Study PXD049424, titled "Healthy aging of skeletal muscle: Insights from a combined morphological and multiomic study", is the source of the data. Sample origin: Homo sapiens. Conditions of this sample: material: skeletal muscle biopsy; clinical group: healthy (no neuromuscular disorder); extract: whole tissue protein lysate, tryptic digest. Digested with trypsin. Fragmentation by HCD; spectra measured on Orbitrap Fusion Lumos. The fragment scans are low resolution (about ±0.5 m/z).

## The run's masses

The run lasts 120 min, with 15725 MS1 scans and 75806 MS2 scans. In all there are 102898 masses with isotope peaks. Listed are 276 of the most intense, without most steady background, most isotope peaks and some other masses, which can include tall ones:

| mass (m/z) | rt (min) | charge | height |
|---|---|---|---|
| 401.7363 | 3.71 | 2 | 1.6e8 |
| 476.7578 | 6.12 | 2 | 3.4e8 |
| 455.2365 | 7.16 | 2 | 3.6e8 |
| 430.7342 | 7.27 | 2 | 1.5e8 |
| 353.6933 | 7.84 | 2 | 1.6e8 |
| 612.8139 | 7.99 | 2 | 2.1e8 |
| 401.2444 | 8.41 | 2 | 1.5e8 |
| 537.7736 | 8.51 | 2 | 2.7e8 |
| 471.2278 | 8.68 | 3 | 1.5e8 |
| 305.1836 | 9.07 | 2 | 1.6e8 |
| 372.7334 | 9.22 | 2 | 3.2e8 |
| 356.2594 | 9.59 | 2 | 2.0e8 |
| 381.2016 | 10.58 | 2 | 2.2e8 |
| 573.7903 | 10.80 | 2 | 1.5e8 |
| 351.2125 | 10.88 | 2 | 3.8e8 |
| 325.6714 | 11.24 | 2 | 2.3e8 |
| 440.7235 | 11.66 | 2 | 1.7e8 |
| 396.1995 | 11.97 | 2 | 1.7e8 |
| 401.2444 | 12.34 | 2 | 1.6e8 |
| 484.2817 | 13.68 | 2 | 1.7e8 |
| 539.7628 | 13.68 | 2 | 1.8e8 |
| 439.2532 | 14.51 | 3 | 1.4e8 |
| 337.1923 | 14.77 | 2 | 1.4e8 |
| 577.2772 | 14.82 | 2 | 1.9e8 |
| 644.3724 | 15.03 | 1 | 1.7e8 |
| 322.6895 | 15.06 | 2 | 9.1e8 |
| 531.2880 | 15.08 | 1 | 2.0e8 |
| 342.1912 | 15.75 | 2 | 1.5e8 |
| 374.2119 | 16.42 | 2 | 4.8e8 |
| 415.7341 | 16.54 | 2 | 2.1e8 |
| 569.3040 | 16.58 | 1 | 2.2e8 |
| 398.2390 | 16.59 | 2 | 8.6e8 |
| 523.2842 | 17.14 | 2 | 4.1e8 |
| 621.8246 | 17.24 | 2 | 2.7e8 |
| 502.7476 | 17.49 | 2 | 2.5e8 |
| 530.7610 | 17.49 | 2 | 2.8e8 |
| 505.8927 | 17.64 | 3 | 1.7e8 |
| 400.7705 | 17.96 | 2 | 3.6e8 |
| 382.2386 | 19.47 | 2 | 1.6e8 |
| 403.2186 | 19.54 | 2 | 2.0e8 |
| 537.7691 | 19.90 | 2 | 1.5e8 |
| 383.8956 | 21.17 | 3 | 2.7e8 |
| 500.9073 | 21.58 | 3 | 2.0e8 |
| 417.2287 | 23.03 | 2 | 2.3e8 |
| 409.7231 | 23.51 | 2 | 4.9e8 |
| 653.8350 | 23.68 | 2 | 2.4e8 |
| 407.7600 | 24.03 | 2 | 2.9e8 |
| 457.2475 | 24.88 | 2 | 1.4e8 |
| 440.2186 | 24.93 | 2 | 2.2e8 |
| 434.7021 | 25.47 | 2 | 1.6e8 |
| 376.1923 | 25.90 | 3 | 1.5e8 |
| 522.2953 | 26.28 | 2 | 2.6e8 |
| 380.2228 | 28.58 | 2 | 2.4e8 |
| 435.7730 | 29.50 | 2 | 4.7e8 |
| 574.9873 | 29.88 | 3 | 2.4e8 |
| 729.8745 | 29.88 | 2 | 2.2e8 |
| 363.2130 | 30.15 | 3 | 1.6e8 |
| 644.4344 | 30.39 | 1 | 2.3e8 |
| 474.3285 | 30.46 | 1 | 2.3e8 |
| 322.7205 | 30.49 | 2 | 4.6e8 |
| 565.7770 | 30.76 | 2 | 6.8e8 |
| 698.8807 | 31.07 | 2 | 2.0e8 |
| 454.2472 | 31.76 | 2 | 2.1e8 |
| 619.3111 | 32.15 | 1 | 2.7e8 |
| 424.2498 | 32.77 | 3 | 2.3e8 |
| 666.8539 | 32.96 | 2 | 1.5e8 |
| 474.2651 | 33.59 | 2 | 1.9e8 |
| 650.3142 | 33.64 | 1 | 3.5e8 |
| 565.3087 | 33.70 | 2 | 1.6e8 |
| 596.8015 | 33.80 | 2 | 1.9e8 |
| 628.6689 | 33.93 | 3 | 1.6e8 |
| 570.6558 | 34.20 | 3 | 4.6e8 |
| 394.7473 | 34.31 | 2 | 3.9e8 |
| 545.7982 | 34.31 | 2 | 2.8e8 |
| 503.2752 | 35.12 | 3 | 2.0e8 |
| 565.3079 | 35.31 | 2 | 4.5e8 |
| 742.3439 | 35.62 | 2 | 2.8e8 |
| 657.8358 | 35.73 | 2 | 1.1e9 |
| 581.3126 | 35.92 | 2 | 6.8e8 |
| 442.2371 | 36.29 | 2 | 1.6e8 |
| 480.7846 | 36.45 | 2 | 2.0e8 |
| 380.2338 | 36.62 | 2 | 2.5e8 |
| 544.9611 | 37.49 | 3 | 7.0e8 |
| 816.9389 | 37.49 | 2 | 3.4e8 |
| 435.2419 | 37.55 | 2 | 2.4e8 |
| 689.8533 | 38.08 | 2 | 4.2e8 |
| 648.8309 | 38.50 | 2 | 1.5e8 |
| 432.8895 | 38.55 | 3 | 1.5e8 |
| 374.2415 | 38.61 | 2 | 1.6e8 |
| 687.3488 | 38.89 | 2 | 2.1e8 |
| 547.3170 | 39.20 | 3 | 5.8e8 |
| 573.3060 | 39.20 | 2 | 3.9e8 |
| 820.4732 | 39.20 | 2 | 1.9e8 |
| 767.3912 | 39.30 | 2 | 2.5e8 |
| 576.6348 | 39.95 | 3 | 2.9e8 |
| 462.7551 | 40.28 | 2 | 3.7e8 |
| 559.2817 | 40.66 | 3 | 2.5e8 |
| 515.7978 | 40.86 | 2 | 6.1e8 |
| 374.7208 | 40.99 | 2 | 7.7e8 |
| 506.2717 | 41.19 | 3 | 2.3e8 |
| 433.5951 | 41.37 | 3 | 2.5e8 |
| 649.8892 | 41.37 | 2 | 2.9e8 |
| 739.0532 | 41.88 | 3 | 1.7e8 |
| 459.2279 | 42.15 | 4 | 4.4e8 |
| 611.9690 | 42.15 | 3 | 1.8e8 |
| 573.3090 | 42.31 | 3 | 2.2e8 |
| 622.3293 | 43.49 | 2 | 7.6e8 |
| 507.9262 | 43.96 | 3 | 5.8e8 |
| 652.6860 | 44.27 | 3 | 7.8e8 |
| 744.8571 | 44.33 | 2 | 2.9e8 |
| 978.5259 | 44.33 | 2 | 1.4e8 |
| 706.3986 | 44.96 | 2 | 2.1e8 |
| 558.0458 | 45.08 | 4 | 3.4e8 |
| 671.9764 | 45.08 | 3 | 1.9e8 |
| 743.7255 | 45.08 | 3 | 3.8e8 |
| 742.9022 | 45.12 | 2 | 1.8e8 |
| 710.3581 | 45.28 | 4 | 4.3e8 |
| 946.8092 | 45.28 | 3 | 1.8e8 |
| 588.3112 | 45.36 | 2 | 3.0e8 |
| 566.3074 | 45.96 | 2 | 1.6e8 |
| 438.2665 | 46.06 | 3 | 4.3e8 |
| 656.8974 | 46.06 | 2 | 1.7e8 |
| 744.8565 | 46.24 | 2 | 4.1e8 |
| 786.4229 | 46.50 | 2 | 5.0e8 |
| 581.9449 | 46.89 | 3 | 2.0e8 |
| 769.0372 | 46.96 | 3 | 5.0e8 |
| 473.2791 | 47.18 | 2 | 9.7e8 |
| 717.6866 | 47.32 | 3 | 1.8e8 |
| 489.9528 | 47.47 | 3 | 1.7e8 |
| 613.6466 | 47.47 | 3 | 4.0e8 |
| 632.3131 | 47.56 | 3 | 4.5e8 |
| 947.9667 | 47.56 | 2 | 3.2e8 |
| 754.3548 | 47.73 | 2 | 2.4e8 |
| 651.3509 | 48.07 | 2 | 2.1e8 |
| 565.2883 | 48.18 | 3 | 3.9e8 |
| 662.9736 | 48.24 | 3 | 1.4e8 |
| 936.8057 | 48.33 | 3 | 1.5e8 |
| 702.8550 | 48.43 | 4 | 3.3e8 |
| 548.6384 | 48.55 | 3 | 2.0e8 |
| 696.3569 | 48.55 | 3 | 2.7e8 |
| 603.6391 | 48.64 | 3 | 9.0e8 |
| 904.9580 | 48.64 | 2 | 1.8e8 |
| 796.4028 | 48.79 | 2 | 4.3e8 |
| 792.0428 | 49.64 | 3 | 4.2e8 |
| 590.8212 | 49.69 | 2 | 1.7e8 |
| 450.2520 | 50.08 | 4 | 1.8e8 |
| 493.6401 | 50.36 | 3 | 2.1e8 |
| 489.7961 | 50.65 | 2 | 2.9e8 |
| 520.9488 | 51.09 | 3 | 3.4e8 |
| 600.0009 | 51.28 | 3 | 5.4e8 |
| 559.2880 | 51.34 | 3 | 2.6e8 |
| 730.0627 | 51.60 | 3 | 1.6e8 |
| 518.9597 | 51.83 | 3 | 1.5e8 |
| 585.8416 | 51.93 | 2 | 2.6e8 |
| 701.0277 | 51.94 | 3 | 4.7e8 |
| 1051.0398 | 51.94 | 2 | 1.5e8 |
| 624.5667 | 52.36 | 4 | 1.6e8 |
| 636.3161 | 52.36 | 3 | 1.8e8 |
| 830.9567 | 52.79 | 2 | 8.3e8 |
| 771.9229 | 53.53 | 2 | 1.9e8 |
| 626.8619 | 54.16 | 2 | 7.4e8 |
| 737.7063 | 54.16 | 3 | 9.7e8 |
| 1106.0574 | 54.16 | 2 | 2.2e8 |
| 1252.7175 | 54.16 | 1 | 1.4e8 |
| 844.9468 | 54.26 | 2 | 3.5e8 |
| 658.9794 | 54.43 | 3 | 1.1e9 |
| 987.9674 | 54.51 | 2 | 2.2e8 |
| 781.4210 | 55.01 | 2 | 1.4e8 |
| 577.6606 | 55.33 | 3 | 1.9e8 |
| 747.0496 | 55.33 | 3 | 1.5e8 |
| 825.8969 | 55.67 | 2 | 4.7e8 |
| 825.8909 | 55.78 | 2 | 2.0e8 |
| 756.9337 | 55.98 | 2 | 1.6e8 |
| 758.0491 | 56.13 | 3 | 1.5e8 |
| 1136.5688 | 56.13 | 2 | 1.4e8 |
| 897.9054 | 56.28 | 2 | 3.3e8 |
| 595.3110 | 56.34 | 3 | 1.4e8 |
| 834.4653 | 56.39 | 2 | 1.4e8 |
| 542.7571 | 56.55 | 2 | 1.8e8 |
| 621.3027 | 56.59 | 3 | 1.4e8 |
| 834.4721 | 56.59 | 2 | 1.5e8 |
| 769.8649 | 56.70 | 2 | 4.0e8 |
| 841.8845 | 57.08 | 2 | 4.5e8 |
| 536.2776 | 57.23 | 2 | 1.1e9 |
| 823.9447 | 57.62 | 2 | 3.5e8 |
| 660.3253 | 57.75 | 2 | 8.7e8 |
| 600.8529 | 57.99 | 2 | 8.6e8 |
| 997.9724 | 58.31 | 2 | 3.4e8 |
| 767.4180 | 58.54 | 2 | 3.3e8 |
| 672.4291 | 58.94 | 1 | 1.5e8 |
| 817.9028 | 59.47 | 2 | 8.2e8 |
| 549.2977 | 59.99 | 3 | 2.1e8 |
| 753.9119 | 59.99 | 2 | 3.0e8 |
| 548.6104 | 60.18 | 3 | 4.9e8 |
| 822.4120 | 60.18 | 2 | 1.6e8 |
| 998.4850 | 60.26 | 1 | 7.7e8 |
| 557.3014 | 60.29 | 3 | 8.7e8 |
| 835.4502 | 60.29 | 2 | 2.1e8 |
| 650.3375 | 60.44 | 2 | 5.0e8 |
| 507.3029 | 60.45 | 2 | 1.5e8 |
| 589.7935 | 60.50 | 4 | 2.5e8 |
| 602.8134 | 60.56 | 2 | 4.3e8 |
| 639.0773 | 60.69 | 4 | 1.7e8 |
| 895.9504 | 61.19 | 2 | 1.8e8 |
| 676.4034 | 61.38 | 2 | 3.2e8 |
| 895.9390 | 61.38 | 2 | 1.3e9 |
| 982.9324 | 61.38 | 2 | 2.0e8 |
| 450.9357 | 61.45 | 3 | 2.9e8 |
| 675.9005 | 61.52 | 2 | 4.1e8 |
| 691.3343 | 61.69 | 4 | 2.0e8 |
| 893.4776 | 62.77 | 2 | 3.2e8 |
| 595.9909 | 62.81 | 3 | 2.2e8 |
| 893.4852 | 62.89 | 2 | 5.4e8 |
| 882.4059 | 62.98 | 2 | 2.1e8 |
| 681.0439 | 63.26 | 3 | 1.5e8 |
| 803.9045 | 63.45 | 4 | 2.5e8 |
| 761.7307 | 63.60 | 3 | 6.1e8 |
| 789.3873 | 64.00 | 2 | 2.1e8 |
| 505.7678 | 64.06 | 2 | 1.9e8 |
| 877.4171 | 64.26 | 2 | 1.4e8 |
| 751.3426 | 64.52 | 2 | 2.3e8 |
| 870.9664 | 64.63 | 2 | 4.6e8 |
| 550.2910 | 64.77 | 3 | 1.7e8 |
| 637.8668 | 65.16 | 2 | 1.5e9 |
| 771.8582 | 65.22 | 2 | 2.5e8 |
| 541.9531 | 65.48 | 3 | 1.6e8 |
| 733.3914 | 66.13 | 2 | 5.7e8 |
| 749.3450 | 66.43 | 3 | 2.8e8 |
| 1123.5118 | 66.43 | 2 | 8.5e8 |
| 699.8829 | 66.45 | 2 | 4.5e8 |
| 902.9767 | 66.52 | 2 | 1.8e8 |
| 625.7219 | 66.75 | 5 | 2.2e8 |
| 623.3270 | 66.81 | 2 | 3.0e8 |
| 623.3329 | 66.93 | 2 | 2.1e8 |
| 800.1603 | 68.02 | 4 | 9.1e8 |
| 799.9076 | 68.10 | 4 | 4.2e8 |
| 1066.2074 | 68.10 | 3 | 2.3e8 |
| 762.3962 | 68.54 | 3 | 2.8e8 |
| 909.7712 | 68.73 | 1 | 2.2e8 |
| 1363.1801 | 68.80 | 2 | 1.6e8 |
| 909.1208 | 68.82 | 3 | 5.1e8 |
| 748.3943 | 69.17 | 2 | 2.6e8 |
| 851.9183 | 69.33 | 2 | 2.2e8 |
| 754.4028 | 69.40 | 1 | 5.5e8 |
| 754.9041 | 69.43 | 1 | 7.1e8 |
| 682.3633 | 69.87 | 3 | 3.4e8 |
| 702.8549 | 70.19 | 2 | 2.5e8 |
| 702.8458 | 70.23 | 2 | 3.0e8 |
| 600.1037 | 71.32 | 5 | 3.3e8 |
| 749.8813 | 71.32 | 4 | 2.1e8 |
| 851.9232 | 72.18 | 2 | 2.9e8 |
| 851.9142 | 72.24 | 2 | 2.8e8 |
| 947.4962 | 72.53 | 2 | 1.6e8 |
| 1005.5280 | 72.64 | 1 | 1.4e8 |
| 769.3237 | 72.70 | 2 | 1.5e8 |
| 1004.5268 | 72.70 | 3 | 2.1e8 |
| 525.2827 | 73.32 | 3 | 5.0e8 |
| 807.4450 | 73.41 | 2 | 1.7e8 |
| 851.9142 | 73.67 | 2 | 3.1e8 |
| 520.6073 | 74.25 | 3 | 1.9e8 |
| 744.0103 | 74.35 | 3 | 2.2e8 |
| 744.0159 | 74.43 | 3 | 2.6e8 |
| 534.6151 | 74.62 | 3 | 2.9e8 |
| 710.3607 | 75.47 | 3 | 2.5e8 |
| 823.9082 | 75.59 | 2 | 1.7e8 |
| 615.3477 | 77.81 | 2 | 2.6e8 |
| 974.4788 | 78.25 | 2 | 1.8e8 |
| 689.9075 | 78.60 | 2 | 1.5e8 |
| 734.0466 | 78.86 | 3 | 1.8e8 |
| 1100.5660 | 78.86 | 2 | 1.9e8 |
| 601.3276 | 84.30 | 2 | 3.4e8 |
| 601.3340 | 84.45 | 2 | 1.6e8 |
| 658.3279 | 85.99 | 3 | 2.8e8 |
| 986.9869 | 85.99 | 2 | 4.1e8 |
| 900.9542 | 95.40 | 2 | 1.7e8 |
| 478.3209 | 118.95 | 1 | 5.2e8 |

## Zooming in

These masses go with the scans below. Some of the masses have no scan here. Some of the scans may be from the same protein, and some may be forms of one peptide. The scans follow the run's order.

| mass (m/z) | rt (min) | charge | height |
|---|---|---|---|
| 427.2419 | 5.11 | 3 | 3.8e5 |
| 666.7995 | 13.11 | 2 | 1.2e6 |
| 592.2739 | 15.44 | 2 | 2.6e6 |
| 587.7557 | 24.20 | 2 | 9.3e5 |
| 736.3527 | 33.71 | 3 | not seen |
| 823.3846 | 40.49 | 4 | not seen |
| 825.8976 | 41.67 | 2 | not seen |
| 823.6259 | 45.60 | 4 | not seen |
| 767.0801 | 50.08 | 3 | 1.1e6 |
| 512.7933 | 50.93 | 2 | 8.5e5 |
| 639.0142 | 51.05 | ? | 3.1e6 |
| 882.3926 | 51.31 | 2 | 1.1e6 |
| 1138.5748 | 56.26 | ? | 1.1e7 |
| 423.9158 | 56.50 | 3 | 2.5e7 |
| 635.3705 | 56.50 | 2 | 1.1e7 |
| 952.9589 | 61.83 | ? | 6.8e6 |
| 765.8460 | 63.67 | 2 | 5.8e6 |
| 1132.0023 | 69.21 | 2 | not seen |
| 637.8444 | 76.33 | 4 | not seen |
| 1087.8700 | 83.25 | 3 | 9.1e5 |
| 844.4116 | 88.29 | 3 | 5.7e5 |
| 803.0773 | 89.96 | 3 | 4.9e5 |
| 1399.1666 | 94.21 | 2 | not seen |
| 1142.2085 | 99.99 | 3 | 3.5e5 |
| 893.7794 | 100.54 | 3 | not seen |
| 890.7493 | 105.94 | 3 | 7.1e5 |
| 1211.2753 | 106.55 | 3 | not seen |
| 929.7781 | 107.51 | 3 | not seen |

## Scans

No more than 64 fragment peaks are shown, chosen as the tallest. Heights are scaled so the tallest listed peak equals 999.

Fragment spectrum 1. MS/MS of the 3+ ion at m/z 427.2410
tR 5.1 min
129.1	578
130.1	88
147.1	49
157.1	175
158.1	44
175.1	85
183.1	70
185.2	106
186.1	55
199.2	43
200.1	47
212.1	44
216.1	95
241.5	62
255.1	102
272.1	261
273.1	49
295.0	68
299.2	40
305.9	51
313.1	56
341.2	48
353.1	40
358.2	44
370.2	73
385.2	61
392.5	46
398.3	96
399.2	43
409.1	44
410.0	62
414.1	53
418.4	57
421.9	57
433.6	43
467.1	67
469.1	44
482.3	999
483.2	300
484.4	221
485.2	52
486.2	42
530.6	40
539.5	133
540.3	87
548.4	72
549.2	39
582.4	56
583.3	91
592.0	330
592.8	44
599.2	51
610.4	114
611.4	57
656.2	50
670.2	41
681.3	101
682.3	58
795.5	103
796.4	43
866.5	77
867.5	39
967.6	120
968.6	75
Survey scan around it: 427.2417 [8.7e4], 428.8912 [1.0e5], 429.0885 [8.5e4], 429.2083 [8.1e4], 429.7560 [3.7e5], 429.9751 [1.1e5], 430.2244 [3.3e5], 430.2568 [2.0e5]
Possible sequences:
1) PSQTANAKPIPR	firm, 99%
Protein: Myotilin (MYOT, Q9UBF9)
Annotation:
  157.1 a2 or y1-H2O
  175.1 y1
  185.2 b2
  255.1 y2-NH3
  272.1 y2
  313.1 b3
  341.2 y6²⁺
  385.2 y3
  398.3 y7²⁺
  414.1 b4
  482.3 y4
  483.2 y4 M+1
  539.5 y10-H2O²⁺
  548.4 y10²⁺
  583.3 y11-NH3²⁺ or y11-H2O²⁺
  592.0 y11²⁺
  599.2 b6
  610.4 y5
  611.4 y5 M+1
  670.2 b7
  681.3 y6
  682.3 y6 M+1
  795.5 y7
  796.4 y7 M+1
  866.5 y8
  867.5 y8 M+1
  967.6 y9
  968.6 y9 M+1

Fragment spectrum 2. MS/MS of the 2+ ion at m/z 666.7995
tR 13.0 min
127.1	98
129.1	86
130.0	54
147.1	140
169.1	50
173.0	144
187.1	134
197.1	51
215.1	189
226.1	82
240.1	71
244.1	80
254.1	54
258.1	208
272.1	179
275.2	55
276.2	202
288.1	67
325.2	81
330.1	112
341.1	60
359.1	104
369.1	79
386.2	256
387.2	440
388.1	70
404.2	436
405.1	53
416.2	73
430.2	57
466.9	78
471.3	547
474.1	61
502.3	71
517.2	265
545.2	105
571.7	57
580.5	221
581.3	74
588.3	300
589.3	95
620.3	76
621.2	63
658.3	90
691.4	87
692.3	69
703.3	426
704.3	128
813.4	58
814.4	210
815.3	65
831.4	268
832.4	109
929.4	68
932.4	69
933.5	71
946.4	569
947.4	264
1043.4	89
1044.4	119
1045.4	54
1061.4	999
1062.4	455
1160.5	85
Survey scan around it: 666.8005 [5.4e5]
Possible sequences:
1) GDVN[Deamidated]DQDAIQEK	good, 90%
Protein: Myotilin (MYOT, Q9UBF9)
Annotation:
  129.1 y1-H2O
  147.1 y1
  173.0 b2
  244.1 a3
  254.1 b3-H2O
  258.1 y2-H2O
  272.1 b3
  276.2 y2
  359.1 a4
  369.1 b4-H2O
  386.2 y3-H2O
  387.2 b4
  388.1 b4 M+1
  404.2 y3
  405.1 y3 M+1
  416.2 y7²⁺
  474.1 a5
  502.3 b5
  517.2 y4
  571.7 y10-H2O²⁺
  588.3 y5
  589.3 y5 M+1
  703.3 y6
  704.3 y6 M+1
  813.4 y7-H2O
  814.4 y7-NH3
  815.3 y7-NH3 M+1
  831.4 y7
  832.4 y7 M+1
  946.4 y8
  947.4 y8 M+1
  1043.4 y9-H2O
  1044.4 y9-NH3
  1045.4 y9-NH3 M+1
  1061.4 y9
  1062.4 y9 M+1
  1160.5 y10

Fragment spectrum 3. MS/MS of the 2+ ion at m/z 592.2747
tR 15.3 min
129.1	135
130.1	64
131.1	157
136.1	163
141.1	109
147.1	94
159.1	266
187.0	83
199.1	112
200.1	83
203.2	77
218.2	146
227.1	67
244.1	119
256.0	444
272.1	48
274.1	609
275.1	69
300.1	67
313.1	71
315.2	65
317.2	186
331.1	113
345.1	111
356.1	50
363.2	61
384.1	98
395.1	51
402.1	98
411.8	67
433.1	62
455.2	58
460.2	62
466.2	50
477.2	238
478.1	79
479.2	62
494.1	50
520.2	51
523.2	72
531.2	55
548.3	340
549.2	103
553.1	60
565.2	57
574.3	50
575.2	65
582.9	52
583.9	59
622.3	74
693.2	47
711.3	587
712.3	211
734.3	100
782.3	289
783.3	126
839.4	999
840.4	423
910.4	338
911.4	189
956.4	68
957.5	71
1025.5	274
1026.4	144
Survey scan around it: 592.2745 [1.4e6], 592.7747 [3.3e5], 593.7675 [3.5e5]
Possible sequences:
1) ASDAGAYAC[Carbamidomethyl]VAK	firm, 99%
Protein: Myotilin (MYOT, Q9UBF9)
Annotation:
  129.1 y1-H2O
  131.1 a2
  136.1 imm. Y
  141.1 b2-H2O
  147.1 y1
  159.1 b2
  218.2 y2
  256.0 b3-H2O
  274.1 b3
  300.1 y3-NH3
  317.2 y3
  345.1 b4
  356.1 y6²⁺
  384.1 b5-H2O
  402.1 b5
  455.2 b6-H2O
  460.2 y4-NH3
  477.2 y4
  478.1 y4 M+1
  531.2 y5-NH3
  548.3 y5
  549.2 y5 M+1
  711.3 y6
  712.3 y6 M+1
  782.3 y7
  783.3 y7 M+1
  839.4 y8
  840.4 y8 M+1
  910.4 y9
  911.4 y9 M+1
  1025.5 y10
  1026.4 y10 M+1

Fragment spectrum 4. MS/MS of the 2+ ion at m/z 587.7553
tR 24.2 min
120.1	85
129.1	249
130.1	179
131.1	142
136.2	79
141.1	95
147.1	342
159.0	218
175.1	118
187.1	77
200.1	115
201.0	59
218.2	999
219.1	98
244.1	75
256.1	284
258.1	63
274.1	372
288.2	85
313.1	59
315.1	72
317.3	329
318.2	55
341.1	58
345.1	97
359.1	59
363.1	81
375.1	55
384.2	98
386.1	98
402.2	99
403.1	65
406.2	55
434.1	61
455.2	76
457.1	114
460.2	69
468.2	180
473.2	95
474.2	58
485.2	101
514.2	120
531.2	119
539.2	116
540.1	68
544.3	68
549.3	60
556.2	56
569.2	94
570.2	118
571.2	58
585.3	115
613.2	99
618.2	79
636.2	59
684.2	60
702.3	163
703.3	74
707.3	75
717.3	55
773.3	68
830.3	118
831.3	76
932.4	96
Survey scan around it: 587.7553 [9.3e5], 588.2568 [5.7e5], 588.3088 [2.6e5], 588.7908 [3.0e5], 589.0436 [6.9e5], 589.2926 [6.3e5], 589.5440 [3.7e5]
Against scan 3, this peptide measures about 9.04 Da lighter. Shared peaks include that scan's b2, b3, b4, b5, y1, y2 and y3. Moved by the same mass: scan 3's y4 to 468.2, y5 to 539.2, y6 to 702.3, y7 to 773.3, y8 to 830.3.
Possible sequences:
1) ASDAGAYAC[Trioxidation]VAK	good, 90%
Protein: Myotilin (MYOT, Q9UBF9)
Annotation:
  129.1 y1-H2O
  136.2 imm. Y
  141.1 b2-H2O
  147.1 y1
  159.0 b2
  200.1 y2-H2O
  218.2 y2
  256.1 b3-H2O
  274.1 b3
  317.3 y3
  345.1 b4
  384.2 b5-H2O
  402.2 b5
  455.2 b6-H2O
  468.2 y4
  473.2 b6
  539.2 y5
  618.2 b7-H2O
  636.2 b7
  702.3 y6
  703.3 y6 M+1
  707.3 b8
  773.3 y7
  830.3 y8
  831.3 y8 M+1

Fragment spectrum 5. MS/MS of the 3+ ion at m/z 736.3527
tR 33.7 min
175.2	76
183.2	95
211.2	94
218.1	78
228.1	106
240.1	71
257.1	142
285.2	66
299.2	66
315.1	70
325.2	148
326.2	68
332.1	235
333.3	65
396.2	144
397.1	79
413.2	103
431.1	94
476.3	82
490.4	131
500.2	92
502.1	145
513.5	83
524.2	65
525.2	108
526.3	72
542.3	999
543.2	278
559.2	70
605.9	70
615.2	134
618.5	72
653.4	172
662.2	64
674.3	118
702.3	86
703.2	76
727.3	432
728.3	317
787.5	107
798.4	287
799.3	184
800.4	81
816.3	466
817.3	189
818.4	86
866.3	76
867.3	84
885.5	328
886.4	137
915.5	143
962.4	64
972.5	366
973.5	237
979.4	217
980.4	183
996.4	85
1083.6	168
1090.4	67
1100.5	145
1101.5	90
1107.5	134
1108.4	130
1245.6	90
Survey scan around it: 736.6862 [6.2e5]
Possible sequences:
1) IPSAMDSNYQQSSAGQPINAK	firm, 99%
Protein: Myotilin (MYOT, Q9UBF9)
Annotation:
  183.2 a2
  211.2 b2
  218.1 y2
  315.1 y3-NH3
  332.1 y3
  500.2 b5
  524.2 y5-H2O
  525.2 y5-NH3
  542.3 y5
  543.2 y5 M+1
  605.9 y12-H2O²⁺
  615.2 b6
  618.5 b11²⁺
  702.3 b7
  727.3 y7
  798.4 y8
  816.3 b8
  817.3 b8 M+1
  867.3 y9-H2O
  885.5 y9
  886.4 y9 M+1
  962.4 b9-NH3
  972.5 y10
  973.5 y10 M+1
  979.4 b9
  1090.4 b10-NH3
  1100.5 y11
  1101.5 y11 M+1
  1107.5 b10

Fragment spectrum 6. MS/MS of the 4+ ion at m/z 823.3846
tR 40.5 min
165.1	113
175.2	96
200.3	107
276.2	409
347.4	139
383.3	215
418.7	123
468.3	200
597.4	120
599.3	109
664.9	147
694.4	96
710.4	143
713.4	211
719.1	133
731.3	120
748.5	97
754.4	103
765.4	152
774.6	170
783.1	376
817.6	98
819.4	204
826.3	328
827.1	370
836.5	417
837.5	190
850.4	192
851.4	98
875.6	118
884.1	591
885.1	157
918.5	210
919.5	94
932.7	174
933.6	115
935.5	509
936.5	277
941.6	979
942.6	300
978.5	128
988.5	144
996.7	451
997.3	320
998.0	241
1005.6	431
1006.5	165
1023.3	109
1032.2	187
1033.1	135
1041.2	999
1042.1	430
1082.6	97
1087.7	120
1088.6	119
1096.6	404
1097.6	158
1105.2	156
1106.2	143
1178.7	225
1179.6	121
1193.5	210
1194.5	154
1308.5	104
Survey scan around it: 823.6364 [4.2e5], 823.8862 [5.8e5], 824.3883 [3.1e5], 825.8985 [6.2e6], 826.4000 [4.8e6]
Possible sequences:
1) LLGPQNAAAVFQAQDDSGAQDSQQHNSEHAR	firm, 99%
Protein: Myotilin (MYOT, Q9UBF9)
Annotation:
  175.2 y1
  383.3 y3
  597.4 y10²⁺
  599.3 y5
  694.4 b7
  713.4 y6
  748.5 b8-NH3
  765.4 b8
  783.1 y14²⁺
  826.3 y15²⁺
  836.5 b9
  837.5 b9 M+1
  850.4 y7
  851.4 y7 M+1
  884.1 y16²⁺
  918.5 b10-NH3
  919.5 b10-NH3 M+1
  935.5 b10
  936.5 b10 M+1
  941.6 y17²⁺
  978.5 y8
  1005.6 y18²⁺
  1041.2 y19²⁺
  1082.6 b11
  1105.2 y20²⁺
  1178.7 y21²⁺
  1193.5 y10
  1194.5 y10 M+1
  1308.5 y11

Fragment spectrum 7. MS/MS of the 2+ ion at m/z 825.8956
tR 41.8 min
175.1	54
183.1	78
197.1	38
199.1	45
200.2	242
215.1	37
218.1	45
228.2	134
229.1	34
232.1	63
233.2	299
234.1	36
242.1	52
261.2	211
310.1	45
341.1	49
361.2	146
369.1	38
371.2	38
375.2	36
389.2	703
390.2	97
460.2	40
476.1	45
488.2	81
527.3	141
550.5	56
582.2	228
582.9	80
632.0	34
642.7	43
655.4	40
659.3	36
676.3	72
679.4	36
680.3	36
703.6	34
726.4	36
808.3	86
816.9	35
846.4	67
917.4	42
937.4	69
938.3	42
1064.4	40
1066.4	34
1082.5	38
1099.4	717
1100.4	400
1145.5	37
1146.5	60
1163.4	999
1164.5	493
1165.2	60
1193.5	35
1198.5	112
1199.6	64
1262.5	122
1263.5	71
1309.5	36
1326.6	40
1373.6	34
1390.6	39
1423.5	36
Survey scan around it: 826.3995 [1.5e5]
Possible sequences:
1) FIQVPENM[Oxidation]SIDEGR	firm, 99%
Protein: Myotilin (MYOT, Q9UBF9)
Annotation:
  175.1 y1
  215.1 y2-NH3
  232.1 y2
  233.2 a2
  261.2 b2
  361.2 a3 or y3
  371.2 b3-H2O
  389.2 b3
  390.2 b3 M+1
  460.2 a4
  476.1 y4
  488.2 b4
  582.2 y10²⁺
  659.3 y6-NH3
  676.3 y6
  816.9 prec-H2O²⁺
  937.4 y8
  938.3 y8 M+1
  1066.4 y9
  1145.5 y10-H2O
  1146.5 y10-NH3
  1163.4 y10
  1164.5 y10 M+1
  1262.5 y11
  1263.5 y11 M+1
  1373.6 y12-NH3
  1390.6 y12

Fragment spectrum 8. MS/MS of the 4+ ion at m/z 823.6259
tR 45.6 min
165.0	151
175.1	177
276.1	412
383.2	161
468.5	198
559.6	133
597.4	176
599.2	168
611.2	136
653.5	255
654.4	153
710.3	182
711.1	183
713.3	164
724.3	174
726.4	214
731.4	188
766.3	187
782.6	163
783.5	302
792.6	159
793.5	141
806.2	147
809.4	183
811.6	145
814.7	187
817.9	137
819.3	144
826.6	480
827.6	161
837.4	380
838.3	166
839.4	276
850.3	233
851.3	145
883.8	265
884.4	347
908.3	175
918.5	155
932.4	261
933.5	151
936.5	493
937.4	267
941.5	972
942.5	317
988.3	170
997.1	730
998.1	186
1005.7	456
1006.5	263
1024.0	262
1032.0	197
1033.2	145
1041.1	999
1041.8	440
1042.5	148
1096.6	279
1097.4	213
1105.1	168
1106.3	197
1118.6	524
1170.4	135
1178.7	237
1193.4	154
Possible sequences:
1) LLGPQN[Deamidated]AAAVFQAQDDSGAQDSQQHNSEHAR	tentative, 45%
2) LLGPQ[Deamidated]NAAAVFQAQDDSGAQDSQQHNSEHAR	speculative, 35%
3) something unlisted	speculative, 20%
Protein: Myotilin (MYOT, Q9UBF9), if the peptide is right
Annotation under the best match:
  175.1 y1
  383.2 y3
  599.2 y5
  713.3 y6
  766.3 b8
  809.4 a9
  826.6 y15²⁺
  837.4 b9
  838.3 b9 M+1
  850.3 y7
  851.3 y7 M+1
  883.8 y16²⁺ or b18-H2O²⁺
  918.5 b10-H2O
  936.5 b10
  937.4 b10 M+1
  941.5 y17²⁺
  1005.7 y18²⁺
  1041.1 y19²⁺
  1105.1 y20²⁺
  1106.3 y9
  1178.7 y21²⁺
  1193.4 y10

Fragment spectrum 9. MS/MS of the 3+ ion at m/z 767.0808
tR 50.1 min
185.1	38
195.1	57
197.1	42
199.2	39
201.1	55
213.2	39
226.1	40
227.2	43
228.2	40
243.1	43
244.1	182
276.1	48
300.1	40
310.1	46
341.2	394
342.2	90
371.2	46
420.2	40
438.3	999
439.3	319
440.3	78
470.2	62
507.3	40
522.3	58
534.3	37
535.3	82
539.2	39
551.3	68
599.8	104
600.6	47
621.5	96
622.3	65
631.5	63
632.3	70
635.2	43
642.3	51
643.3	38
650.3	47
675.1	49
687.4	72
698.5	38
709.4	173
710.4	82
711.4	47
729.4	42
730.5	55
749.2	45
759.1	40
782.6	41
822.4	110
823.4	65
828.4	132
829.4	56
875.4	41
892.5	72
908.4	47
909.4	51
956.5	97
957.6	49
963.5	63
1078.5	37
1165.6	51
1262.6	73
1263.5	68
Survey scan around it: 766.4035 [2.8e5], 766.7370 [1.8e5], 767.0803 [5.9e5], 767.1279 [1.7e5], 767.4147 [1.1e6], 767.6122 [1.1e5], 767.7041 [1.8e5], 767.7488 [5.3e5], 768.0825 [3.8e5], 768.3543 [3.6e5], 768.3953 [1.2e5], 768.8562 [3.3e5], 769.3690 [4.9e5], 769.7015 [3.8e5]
Possible sequences:
1) KVLEGDSVKLEC[Trioxidation]QISAIPPPK	good, 90%
Protein: Myotilin (MYOT, Q9UBF9)
Annotation:
  226.1 y2-H2O
  244.1 y2
  276.1 y5²⁺
  341.2 y3 or b3
  420.2 y4-H2O
  438.3 y4
  439.3 y4 M+1
  470.2 b4
  534.3 y5-NH3
  535.3 b10²⁺
  599.8 b11²⁺
  621.5 b17³⁺
  642.3 b6
  709.4 y7
  710.4 y7 M+1
  729.4 b7
  822.4 y8
  823.4 y8 M+1
  828.4 b8
  956.5 b9
  957.6 b9 M+1

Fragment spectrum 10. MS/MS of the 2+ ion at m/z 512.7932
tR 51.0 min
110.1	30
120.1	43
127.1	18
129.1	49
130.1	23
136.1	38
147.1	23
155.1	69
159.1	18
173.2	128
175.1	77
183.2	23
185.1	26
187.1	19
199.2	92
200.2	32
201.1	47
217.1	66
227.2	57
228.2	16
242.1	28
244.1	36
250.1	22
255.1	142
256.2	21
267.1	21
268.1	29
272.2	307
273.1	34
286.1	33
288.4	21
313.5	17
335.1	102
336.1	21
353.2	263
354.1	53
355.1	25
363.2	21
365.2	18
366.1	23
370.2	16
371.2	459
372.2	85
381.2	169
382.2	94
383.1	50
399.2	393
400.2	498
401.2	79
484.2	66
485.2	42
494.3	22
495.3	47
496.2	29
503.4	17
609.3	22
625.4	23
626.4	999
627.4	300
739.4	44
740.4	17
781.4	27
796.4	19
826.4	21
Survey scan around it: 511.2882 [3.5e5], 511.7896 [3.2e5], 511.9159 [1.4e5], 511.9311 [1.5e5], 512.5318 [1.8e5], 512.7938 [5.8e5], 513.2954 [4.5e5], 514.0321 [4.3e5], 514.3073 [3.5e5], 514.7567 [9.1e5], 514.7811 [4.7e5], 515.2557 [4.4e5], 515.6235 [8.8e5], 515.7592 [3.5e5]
Possible sequences:
1) [Gln->pyro-Glu]-QSSIIIQPR	firm, 99%
Protein: Myotilin (MYOT, Q9UBF9)
Annotation:
  175.1 y1
  199.2 b2
  255.1 y2-NH3
  268.1 b3-H2O
  272.2 y2
  286.1 b3
  371.2 a4
  381.2 b4-H2O
  399.2 b4
  400.2 y3
  401.2 y3 M+1
  484.2 a5
  494.3 b5-H2O
  625.4 b6
  626.4 y5
  627.4 y5 M+1
  739.4 y6
  740.4 y6 M+1
  826.4 y7

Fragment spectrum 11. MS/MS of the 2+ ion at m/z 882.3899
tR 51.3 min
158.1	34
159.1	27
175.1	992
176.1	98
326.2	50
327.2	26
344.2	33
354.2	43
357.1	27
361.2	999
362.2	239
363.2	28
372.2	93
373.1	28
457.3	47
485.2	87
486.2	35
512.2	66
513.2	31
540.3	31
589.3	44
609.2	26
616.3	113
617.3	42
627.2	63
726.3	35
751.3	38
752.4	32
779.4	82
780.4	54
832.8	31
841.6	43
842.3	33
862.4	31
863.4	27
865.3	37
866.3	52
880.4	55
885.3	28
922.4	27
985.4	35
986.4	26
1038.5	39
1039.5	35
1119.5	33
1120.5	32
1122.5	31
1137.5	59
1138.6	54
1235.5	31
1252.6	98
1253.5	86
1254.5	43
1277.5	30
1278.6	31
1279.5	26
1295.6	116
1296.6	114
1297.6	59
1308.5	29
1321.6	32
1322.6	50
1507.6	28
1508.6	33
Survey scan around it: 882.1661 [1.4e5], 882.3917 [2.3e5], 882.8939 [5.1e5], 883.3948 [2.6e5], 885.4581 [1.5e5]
Possible sequences:
1) KGADIMYTGTVDC[Trioxidation]WR	good, 90%
Protein: ADP/ATP translocase 1 (SLC25A4, P12235) (or a close relative)
Annotation:
  175.1 y1
  354.2 b4-H2O
  361.2 y2
  362.2 y2 M+1
  372.2 b4
  373.1 b4 M+1
  457.3 a5
  485.2 b5
  486.2 b5 M+1
  512.2 y3
  609.2 y4-H2O
  616.3 b6
  617.3 b6 M+1
  627.2 y4
  726.3 y5
  779.4 b7
  862.4 b8-H2O
  866.3 y7-H2O
  880.4 b8
  985.4 y8
  986.4 y8 M+1
  1038.5 b10
  1119.5 b11-H2O
  1137.5 b11
  1235.5 b12-NH3
  1252.6 b12
  1253.5 b12 M+1
  1507.6 y12
  1508.6 y12 M+1

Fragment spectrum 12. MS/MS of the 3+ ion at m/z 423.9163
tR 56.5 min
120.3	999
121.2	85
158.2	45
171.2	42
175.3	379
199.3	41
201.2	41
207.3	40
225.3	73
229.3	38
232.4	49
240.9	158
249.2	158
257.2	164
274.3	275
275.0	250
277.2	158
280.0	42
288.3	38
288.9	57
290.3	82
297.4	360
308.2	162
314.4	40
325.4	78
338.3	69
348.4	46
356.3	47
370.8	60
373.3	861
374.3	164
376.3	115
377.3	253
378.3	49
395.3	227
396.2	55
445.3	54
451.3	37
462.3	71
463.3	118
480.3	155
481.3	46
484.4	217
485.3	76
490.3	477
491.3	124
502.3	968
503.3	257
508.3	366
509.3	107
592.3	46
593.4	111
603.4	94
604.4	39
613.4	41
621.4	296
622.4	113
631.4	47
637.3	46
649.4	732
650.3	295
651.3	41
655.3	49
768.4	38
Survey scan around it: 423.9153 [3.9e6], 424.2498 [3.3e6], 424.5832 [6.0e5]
Possible sequences:
1) GLHSLIFEVVR	firm, 99%
Protein: Myotilin (MYOT, Q9UBF9)
Annotation:
  120.3 imm. F
  158.2 y1-NH3
  171.2 b2
  175.3 y1
  257.2 y2-NH3
  274.3 y2
  290.3 b3-H2O
  308.2 b3
  325.4 y5²⁺
  373.3 y3
  374.3 y3 M+1
  377.3 b4-H2O
  378.3 b4-H2O M+1
  395.3 b4
  396.2 b4 M+1
  484.4 y4-H2O
  502.3 y4
  503.3 y4 M+1
  508.3 b5
  509.3 b5 M+1
  603.4 b6-H2O
  604.4 b6-H2O M+1
  621.4 b6
  622.4 b6 M+1
  631.4 y5-H2O
  649.4 y5
  650.3 y5 M+1
  768.4 b7

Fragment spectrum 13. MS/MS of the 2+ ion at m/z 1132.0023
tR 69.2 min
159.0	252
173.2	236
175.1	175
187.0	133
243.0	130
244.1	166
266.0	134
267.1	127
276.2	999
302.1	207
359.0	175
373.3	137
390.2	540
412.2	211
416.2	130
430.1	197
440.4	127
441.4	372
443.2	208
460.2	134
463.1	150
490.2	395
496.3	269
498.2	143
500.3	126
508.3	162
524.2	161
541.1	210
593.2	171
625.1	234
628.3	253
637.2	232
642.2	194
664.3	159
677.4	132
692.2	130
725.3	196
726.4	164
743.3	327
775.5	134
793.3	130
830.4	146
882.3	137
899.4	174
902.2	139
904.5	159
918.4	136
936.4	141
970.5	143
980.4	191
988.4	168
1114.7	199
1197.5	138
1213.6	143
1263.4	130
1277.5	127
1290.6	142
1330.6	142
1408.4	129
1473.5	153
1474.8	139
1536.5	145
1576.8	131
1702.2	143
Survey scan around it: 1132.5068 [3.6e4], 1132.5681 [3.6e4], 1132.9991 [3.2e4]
Possible sequences:
1) DAGWYTVSAVNEAGVTTC[Trioxidation]NTR	good, 90%
Protein: Myotilin (MYOT, Q9UBF9)
Annotation:
  175.1 y1
  187.0 b2
  244.1 b3
  276.2 y2
  390.2 y3
  412.2 b4-H2O
  430.1 b4
  524.2 y4-NH3
  541.1 y4
  593.2 b5
  625.1 y5-NH3
  642.2 y5
  692.2 y13²⁺
  725.3 y6-H2O
  743.3 y6
  793.3 b7
  882.3 y8-NH3
  899.4 y8
  970.5 y9
  1213.6 y11

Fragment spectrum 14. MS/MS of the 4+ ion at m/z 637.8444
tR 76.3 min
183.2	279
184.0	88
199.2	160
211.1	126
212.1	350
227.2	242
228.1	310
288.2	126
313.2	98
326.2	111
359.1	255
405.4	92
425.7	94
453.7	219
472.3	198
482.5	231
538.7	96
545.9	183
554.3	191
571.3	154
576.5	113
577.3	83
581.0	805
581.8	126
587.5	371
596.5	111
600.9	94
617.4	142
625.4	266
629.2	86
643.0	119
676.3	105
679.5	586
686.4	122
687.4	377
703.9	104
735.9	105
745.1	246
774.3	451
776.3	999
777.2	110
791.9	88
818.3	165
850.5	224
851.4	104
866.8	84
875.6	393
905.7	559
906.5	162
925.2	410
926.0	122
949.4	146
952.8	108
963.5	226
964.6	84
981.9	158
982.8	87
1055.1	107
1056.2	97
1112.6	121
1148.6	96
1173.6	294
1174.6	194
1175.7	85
Possible sequences:
1) LNPN[Deamidated]FLVDFGKEPLGPALAHELR	tentative, 50%
2) LNPNFLVDFGKEPLGPALAHELR as its M+1 isotope	speculative, 10%
3) LN[Deamidated]PNFLVDFGKEPLGPALAHELR	speculative, 5%
4) something unlisted	speculative, 35%
Protein: Methanethiol oxidase (SELENBP1, Q13228), if the peptide is right
Annotation under the best match:
  211.1 b2-NH3
  228.1 b2
  288.2 y2
  313.2 y5²⁺
  405.4 y7²⁺
  482.5 y9²⁺
  545.9 y15³⁺
  554.3 y4
  587.5 y11²⁺
  625.4 y5
  643.0 y12-H2O²⁺
  679.5 b12-H2O²⁺
  875.6 y16²⁺
  925.2 y17²⁺
  963.5 y9
  964.6 y9 M+1
  981.9 y18²⁺
  1055.1 y19²⁺
  1112.6 y20²⁺
  1173.6 y11
  1174.6 y11 M+1

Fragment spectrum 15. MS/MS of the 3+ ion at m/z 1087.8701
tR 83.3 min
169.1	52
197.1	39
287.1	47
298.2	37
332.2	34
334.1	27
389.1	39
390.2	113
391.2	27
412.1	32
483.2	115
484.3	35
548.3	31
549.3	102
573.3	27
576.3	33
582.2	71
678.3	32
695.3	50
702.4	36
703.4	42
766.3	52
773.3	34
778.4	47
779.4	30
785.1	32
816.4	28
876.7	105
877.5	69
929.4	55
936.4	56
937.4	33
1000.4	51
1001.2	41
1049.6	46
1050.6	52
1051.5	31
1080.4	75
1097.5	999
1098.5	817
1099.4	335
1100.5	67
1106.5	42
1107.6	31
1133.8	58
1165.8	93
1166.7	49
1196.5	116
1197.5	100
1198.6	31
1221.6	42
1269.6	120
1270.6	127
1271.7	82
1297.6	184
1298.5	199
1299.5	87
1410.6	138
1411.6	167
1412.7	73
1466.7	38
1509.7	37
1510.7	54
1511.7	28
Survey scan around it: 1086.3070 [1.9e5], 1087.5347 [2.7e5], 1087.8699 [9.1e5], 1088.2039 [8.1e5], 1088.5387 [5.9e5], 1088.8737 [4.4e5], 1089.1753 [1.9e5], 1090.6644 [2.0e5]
Possible sequences:
1) MKEIAEAYLGYPVTN[Deamidated]AVITVPAYFNDSQR	fair, 80%
2) something unlisted	speculative, 20%
Protein: Heat shock 70 kDa protein 1A (HSPA1A, P0DMV8), if the peptide is right
Annotation:
  287.1 b5²⁺
  389.1 b3
  390.2 y3
  391.2 y3 M+1
  549.3 y9²⁺
  573.3 b5
  702.4 b6
  766.3 y6
  773.3 b7
  876.7 b16²⁺
  929.4 y7
  936.4 b8
  937.4 b8 M+1
  1000.4 y8
  1001.2 y8 M+1
  1049.6 b9
  1097.5 y9
  1098.5 y9 M+1
  1106.5 b10
  1107.6 b10 M+1
  1196.5 y10
  1197.5 y10 M+1
  1269.6 b11
  1297.6 y11
  1410.6 y12
  1509.7 y13

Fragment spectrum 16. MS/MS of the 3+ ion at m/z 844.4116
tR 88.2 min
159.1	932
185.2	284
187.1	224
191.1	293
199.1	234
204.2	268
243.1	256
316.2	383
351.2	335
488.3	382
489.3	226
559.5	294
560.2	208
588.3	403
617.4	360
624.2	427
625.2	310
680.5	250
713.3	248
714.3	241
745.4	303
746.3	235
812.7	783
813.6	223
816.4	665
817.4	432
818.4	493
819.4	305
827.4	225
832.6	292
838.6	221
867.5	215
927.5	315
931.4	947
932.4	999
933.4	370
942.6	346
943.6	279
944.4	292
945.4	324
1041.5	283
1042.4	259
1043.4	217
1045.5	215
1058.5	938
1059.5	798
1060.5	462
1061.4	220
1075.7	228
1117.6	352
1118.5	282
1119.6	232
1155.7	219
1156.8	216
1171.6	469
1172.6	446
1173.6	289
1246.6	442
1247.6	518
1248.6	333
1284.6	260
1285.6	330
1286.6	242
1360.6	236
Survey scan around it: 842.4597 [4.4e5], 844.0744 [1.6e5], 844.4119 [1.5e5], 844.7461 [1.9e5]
Possible sequences:
1) SMGGKEDLIWELLN[Deamidated]QAQEHFGK	speculative, 30%
2) SMGGKEDLIWELLNQ[Deamidated]AQEHFGK	speculative, 25%
3) SMGGKEDLIWELLNQAQ[Deamidated]EHFGK	speculative, 25%
4) something unlisted	speculative, 20%
Protein: Serotransferrin (TF, P02787)
Annotation under the best match:
  159.1 imm. W
  187.1 y2-NH3
  191.1 a2
  204.2 y2
  351.2 y3
  488.3 y4
  559.5 b10²⁺
  617.4 y5
  624.2 b11²⁺
  680.5 b12²⁺
  745.4 y6
  816.4 y7
  817.4 y7 M+1
  818.4 b8
  819.4 b8 M+1
  838.6 prec-H2O³⁺
  931.4 b9
  944.4 y8
  1041.5 y9-H2O
  1059.5 y9
  1060.5 y9 M+1
  1117.6 b10
  1118.5 b10 M+1
  1172.6 y10
  1173.6 y10 M+1
  1246.6 b11
  1285.6 y11
  1286.6 y11 M+1

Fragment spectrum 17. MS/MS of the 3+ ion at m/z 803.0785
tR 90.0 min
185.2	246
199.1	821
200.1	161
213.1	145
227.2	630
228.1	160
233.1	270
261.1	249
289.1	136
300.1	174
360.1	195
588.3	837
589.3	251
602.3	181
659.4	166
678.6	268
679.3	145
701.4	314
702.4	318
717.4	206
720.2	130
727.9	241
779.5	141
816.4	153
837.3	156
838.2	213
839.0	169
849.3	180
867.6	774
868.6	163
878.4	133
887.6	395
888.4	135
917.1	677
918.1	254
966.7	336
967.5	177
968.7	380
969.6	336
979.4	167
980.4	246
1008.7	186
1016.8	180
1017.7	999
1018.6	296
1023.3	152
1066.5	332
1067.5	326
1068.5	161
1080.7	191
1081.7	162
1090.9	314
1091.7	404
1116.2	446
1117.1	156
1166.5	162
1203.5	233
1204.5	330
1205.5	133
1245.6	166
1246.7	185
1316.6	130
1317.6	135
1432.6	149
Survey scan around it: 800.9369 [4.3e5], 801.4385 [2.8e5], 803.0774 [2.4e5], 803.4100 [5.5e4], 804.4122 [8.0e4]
Possible sequences: unknown

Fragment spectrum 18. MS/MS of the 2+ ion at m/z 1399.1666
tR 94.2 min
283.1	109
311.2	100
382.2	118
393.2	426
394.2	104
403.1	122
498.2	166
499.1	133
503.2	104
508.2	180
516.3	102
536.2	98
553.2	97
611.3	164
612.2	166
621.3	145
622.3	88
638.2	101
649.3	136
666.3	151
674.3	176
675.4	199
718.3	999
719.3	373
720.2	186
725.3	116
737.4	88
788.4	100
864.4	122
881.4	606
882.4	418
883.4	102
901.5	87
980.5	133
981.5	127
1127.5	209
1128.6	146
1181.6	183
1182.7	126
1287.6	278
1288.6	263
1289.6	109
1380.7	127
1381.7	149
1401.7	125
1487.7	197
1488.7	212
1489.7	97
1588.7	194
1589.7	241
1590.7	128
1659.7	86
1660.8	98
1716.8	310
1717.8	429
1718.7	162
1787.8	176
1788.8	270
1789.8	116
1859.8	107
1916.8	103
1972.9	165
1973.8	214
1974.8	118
Possible sequences: none found

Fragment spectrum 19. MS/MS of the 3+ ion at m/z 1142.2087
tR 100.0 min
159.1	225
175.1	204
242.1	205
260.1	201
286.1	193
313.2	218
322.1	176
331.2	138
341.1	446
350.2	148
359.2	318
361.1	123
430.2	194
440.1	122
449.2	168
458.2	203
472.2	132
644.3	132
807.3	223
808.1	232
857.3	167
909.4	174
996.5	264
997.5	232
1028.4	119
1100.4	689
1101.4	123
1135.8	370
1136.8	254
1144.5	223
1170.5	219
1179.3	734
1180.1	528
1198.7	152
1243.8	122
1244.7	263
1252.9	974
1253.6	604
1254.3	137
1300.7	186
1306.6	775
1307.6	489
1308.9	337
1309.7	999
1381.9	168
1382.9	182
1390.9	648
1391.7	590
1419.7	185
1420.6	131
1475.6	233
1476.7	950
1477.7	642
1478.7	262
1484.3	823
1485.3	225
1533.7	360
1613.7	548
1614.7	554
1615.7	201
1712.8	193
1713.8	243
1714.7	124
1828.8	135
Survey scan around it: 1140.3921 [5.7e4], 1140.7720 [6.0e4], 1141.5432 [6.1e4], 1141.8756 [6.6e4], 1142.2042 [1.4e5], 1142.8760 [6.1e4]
Possible sequences:
1) GDSVVWYLFSAGNEADVHGIYFSGN[Deamidated]TYLWR	tentative, 40%
2) something unlisted	tentative, 60%
Protein: Ceruloplasmin (CP, P00450), if the peptide is right
Annotation:
  159.1 imm. W
  175.1 y1
  242.1 b3-H2O
  260.1 b3
  341.1 b4-H2O
  359.2 b4
  361.1 y2
  430.2 a5
  440.1 b5-H2O
  458.2 b5
  644.3 b6
  807.3 b7
  808.1 y13²⁺
  857.3 y14²⁺
  1100.4 y19²⁺
  1144.5 y9
  1170.5 y21-H2O²⁺
  1179.3 y21²⁺
  1252.9 y22²⁺
  1300.7 y23-H2O²⁺
  1307.6 y10
  1309.7 y23²⁺
  1390.9 y24²⁺
  1420.6 y11
  1477.7 y12
  1478.7 y12 M+1
  1484.3 y25²⁺
  1533.7 y26²⁺
  1713.8 y14
  1714.7 y14 M+1
  1828.8 y15

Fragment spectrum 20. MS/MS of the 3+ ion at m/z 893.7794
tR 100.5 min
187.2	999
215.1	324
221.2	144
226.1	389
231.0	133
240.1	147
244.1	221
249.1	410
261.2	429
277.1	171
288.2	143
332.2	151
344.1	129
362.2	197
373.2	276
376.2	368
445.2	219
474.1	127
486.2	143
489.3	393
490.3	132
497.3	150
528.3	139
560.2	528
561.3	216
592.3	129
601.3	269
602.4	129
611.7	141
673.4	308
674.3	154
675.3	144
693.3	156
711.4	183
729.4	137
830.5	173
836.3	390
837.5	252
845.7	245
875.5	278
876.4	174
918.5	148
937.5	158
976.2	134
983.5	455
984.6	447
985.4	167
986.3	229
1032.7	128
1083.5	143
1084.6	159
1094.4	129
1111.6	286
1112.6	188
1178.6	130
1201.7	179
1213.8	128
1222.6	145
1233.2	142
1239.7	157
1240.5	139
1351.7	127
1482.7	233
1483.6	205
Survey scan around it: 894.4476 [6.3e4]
Possible sequences:
1) TIFTFTPQFIDQQ[Deamidated]QFYLALDNK	speculative, 25%
2) TIFTFTPQ[Deamidated]FIDQQQFYLALDNK	speculative, 25%
3) TIFTFTPQFIDQ[Deamidated]QQFYLALDNK	speculative, 20%
4) TIFTFTPQFIDQQQ[Deamidated]FYLALDNK	speculative, 15%
5) something unlisted	speculative, 15%
Protein: Phosphorylase b kinase regulatory subunit alpha, skeletal muscle isoform (PHKA1, P46020)
Annotation under the best match:
  187.2 a2
  215.1 b2
  261.2 y2
  344.1 b3-H2O
  362.2 b3
  376.2 y3
  445.2 b4-H2O
  489.3 y4
  490.3 y4 M+1
  560.2 y5
  561.3 y5 M+1
  592.3 b5-H2O
  673.4 y6
  674.3 y6 M+1
  693.3 b6-H2O
  711.4 b6
  836.3 y7
  837.5 y7 M+1
  918.5 b8-H2O
  976.2 y16-H2O²⁺
  983.5 y8
  1083.5 b9
  1111.6 y9
  1112.6 y9 M+1
  1178.6 b10-H2O
  1222.6 y10-H2O
  1233.2 y20²⁺
  1351.7 y11-NH3

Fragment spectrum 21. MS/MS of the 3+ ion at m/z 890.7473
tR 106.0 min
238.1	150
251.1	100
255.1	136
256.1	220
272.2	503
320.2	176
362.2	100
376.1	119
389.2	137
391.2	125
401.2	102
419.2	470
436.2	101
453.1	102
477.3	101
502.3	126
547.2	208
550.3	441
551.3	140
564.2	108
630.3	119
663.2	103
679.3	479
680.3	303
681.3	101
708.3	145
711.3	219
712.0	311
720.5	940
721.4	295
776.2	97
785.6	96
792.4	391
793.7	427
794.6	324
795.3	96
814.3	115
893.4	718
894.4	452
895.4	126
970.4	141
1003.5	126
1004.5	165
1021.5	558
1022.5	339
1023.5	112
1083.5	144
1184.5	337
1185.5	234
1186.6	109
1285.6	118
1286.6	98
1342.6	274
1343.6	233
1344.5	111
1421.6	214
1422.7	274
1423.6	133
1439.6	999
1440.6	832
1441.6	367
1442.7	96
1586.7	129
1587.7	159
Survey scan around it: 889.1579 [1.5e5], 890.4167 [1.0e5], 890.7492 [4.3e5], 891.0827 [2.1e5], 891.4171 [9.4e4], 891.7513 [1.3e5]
Possible sequences:
1) GVYSSDVFDIFPGTYQTLEMFPR as its M+1 isotope	fair, 75%
2) GVYSSDVFDIFPGTYQ[Deamidated]TLEMFPR	speculative, 5%
3) something unlisted	speculative, 20%
Protein: Ceruloplasmin (CP, P00450), if the peptide is right
Annotation under the best match:
  255.1 y2-NH3
  272.2 y2
  320.2 b3
  389.2 b4-H2O
  401.2 y3-H2O
  419.2 y3
  550.3 y4
  551.3 y4 M+1
  679.3 y5
  708.3 b7
  711.3 y12-H2O²⁺
  720.5 y12²⁺
  792.4 y6
  793.7 y13²⁺
  893.4 y7
  894.4 y7 M+1
  970.4 b9
  1003.5 y8-H2O
  1004.5 y8-NH3
  1021.5 y8
  1022.5 y8 M+1
  1083.5 b10
  1184.5 y9
  1185.5 y9 M+1
  1285.6 y10
  1286.6 y10 M+1
  1342.6 y11
  1343.6 y11 M+1
  1422.7 y12-NH3
  1423.6 y12-NH3 M+1
  1439.6 y12
  1440.6 y12 M+1
  1586.7 y13

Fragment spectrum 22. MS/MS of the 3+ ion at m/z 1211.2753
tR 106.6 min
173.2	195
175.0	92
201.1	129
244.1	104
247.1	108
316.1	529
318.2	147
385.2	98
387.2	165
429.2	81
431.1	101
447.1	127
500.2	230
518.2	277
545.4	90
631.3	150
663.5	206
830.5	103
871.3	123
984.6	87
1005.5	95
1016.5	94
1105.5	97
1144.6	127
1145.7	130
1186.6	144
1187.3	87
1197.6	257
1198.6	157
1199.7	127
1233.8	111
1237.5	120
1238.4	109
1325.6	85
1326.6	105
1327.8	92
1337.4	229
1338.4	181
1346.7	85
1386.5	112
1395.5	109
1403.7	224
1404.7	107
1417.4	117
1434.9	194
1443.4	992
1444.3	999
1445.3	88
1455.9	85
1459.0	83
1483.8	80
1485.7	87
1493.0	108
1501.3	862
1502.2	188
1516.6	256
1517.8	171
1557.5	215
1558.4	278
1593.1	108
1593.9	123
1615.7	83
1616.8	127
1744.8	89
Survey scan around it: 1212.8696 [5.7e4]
Possible sequences:
1) SLDMAIDPDSLTYTVQHQ[Deamidated]VLGSDQWTALVTGLR	tentative, 50%
2) SLDMAIDPDSLTYTVQHQVLGSDQWTALVTGLR as its M+1 isotope	speculative, 15%
3) SLDMAIDPDSLTYTVQ[Deamidated]HQVLGSDQWTALVTGLR	speculative, 15%
4) SLDMAIDPDSLTYTVQHQVLGSDQ[Deamidated]WTALVTGLR	speculative, 10%
Protein: Striated muscle preferentially expressed protein kinase (SPEG, Q15772)
Annotation under the best match:
  173.2 a2 or y3²⁺
  175.0 y1
  201.1 b2
  316.1 b3
  429.2 y4-NH3 or b4-H2O
  447.1 b4
  500.2 b5-H2O
  518.2 b5
  545.4 y5
  631.3 b6
  830.5 y8
  1005.5 y18²⁺
  1016.5 y9
  1105.5 y20²⁺
  1144.6 y10
  1237.5 y22²⁺
  1346.7 y12
  1395.5 y25²⁺
  1403.7 y13
  1404.7 y13 M+1
  1434.9 y26-H2O²⁺
  1443.4 y26²⁺ or b26-H2O²⁺
  1501.3 y27²⁺
  1593.9 b29²⁺
  1615.7 y15
  1744.8 y16

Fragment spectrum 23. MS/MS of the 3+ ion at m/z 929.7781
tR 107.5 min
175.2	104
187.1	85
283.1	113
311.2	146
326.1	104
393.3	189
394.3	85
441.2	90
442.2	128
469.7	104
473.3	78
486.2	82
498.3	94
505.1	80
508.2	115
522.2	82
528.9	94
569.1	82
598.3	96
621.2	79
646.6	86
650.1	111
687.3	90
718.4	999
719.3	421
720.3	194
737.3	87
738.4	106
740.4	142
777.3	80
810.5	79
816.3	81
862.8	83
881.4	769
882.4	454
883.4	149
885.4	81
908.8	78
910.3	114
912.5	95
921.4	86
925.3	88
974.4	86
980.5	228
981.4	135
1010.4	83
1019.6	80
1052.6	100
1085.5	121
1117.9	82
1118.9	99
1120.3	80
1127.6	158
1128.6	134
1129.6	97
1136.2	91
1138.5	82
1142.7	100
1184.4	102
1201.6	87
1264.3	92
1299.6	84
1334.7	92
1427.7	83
Possible sequences:
1) YFAGNLASGGAAGATSLC[Trioxidation]FVYPLDFAR	fair, 75%
2) something unlisted	speculative, 25%
Protein: ADP/ATP translocase 1 (SLC25A4, P12235) (or a close relative), if the peptide is right
Annotation:
  175.2 y1
  283.1 a2
  311.2 b2 or y5²⁺
  393.3 y3
  441.2 y7²⁺ or b9²⁺
  505.1 b11²⁺
  508.2 y4
  569.1 b13²⁺
  621.2 y5
  718.4 y6
  719.3 y6 M+1
  737.3 b7
  881.4 y7 or b9
  921.4 b10-NH3
  925.3 y17²⁺
  980.5 y8
  981.4 y8 M+1
  1052.6 a12 or y21-H2O²⁺
  1127.6 y9
  1128.6 y9 M+1

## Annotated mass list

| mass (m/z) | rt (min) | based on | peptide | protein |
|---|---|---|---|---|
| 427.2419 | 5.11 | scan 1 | PSQTANAKPIPR | MYOT |
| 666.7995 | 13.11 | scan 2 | GDVN[Deamidated]DQDAIQEK | MYOT |
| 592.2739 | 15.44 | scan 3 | ASDAGAYAC[Carbamidomethyl]VAK | MYOT |
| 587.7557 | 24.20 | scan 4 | ASDAGAYAC[Trioxidation]VAK | MYOT |
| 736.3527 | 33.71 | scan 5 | IPSAMDSNYQQSSAGQPINAK | MYOT |
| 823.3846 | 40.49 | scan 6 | LLGPQNAAAVFQAQDDSGAQDSQQHNSEHAR | MYOT |
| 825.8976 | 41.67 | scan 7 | FIQVPENM[Oxidation]SIDEGR | MYOT |
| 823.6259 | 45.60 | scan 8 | LLGPQN[Deamidated]AAAVFQAQDDSGAQDSQQHNSEHAR (only a guess) | MYOT, if the peptide is right |
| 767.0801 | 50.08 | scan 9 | KVLEGDSVKLEC[Trioxidation]QISAIPPPK | MYOT |
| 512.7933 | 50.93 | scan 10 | [Gln->pyro-Glu]-QSSIIIQPR | MYOT |
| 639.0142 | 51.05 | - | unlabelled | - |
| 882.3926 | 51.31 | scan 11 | KGADIMYTGTVDC[Trioxidation]WR | SLC25A4 (or a close relative) |
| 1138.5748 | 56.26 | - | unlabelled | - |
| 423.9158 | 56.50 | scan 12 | GLHSLIFEVVR | MYOT |
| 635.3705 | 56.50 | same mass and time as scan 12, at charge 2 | GLHSLIFEVVR | MYOT |
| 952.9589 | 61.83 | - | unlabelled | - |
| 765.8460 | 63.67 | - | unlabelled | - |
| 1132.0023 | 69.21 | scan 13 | DAGWYTVSAVNEAGVTTC[Trioxidation]NTR | MYOT |
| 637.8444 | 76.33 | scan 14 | LNPN[Deamidated]FLVDFGKEPLGPALAHELR (only a guess) | SELENBP1, if the peptide is right |
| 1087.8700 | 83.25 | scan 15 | MKEIAEAYLGYPVTN[Deamidated]AVITVPAYFNDSQR (uncertain) | HSPA1A, if the peptide is right |
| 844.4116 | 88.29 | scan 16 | SMGGKEDLIWELLN[Deamidated]QAQEHFGK (site uncertain) | TF |
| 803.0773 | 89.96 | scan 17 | unlabelled | - |
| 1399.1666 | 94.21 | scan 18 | unlabelled | - |
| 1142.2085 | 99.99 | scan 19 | GDSVVWYLFSAGNEADVHGIYFSGN[Deamidated]TYLWR (only a guess) | CP, if the peptide is right |
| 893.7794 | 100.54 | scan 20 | TIFTFTPQFIDQQ[Deamidated]QFYLALDNK (site uncertain) | PHKA1 |
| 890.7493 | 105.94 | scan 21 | GVYSSDVFDIFPGTYQTLEMFPR as its M+1 isotope (uncertain) | CP, if the peptide is right |
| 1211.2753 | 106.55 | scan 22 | SLDMAIDPDSLTYTVQHQ[Deamidated]VLGSDQWTALVTGLR (modification uncertain) | SPEG |
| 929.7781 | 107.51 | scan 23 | YFAGNLASGGAAGATSLC[Trioxidation]FVYPLDFAR (uncertain) | SLC25A4 (or a close relative), if the peptide is right |

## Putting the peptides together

- Scans 1, 2, 3, 4, 5, 6, 7, 9, 10, 12 and 13: 10 peptides of Myotilin (MYOT, Q9UBF9). These scans cover residues 37-45, 112-144, 189-219, 235-246, 252-265, 304-326, 359-379 and 417-437 of its 498 residues. Scan 8 may belong here too.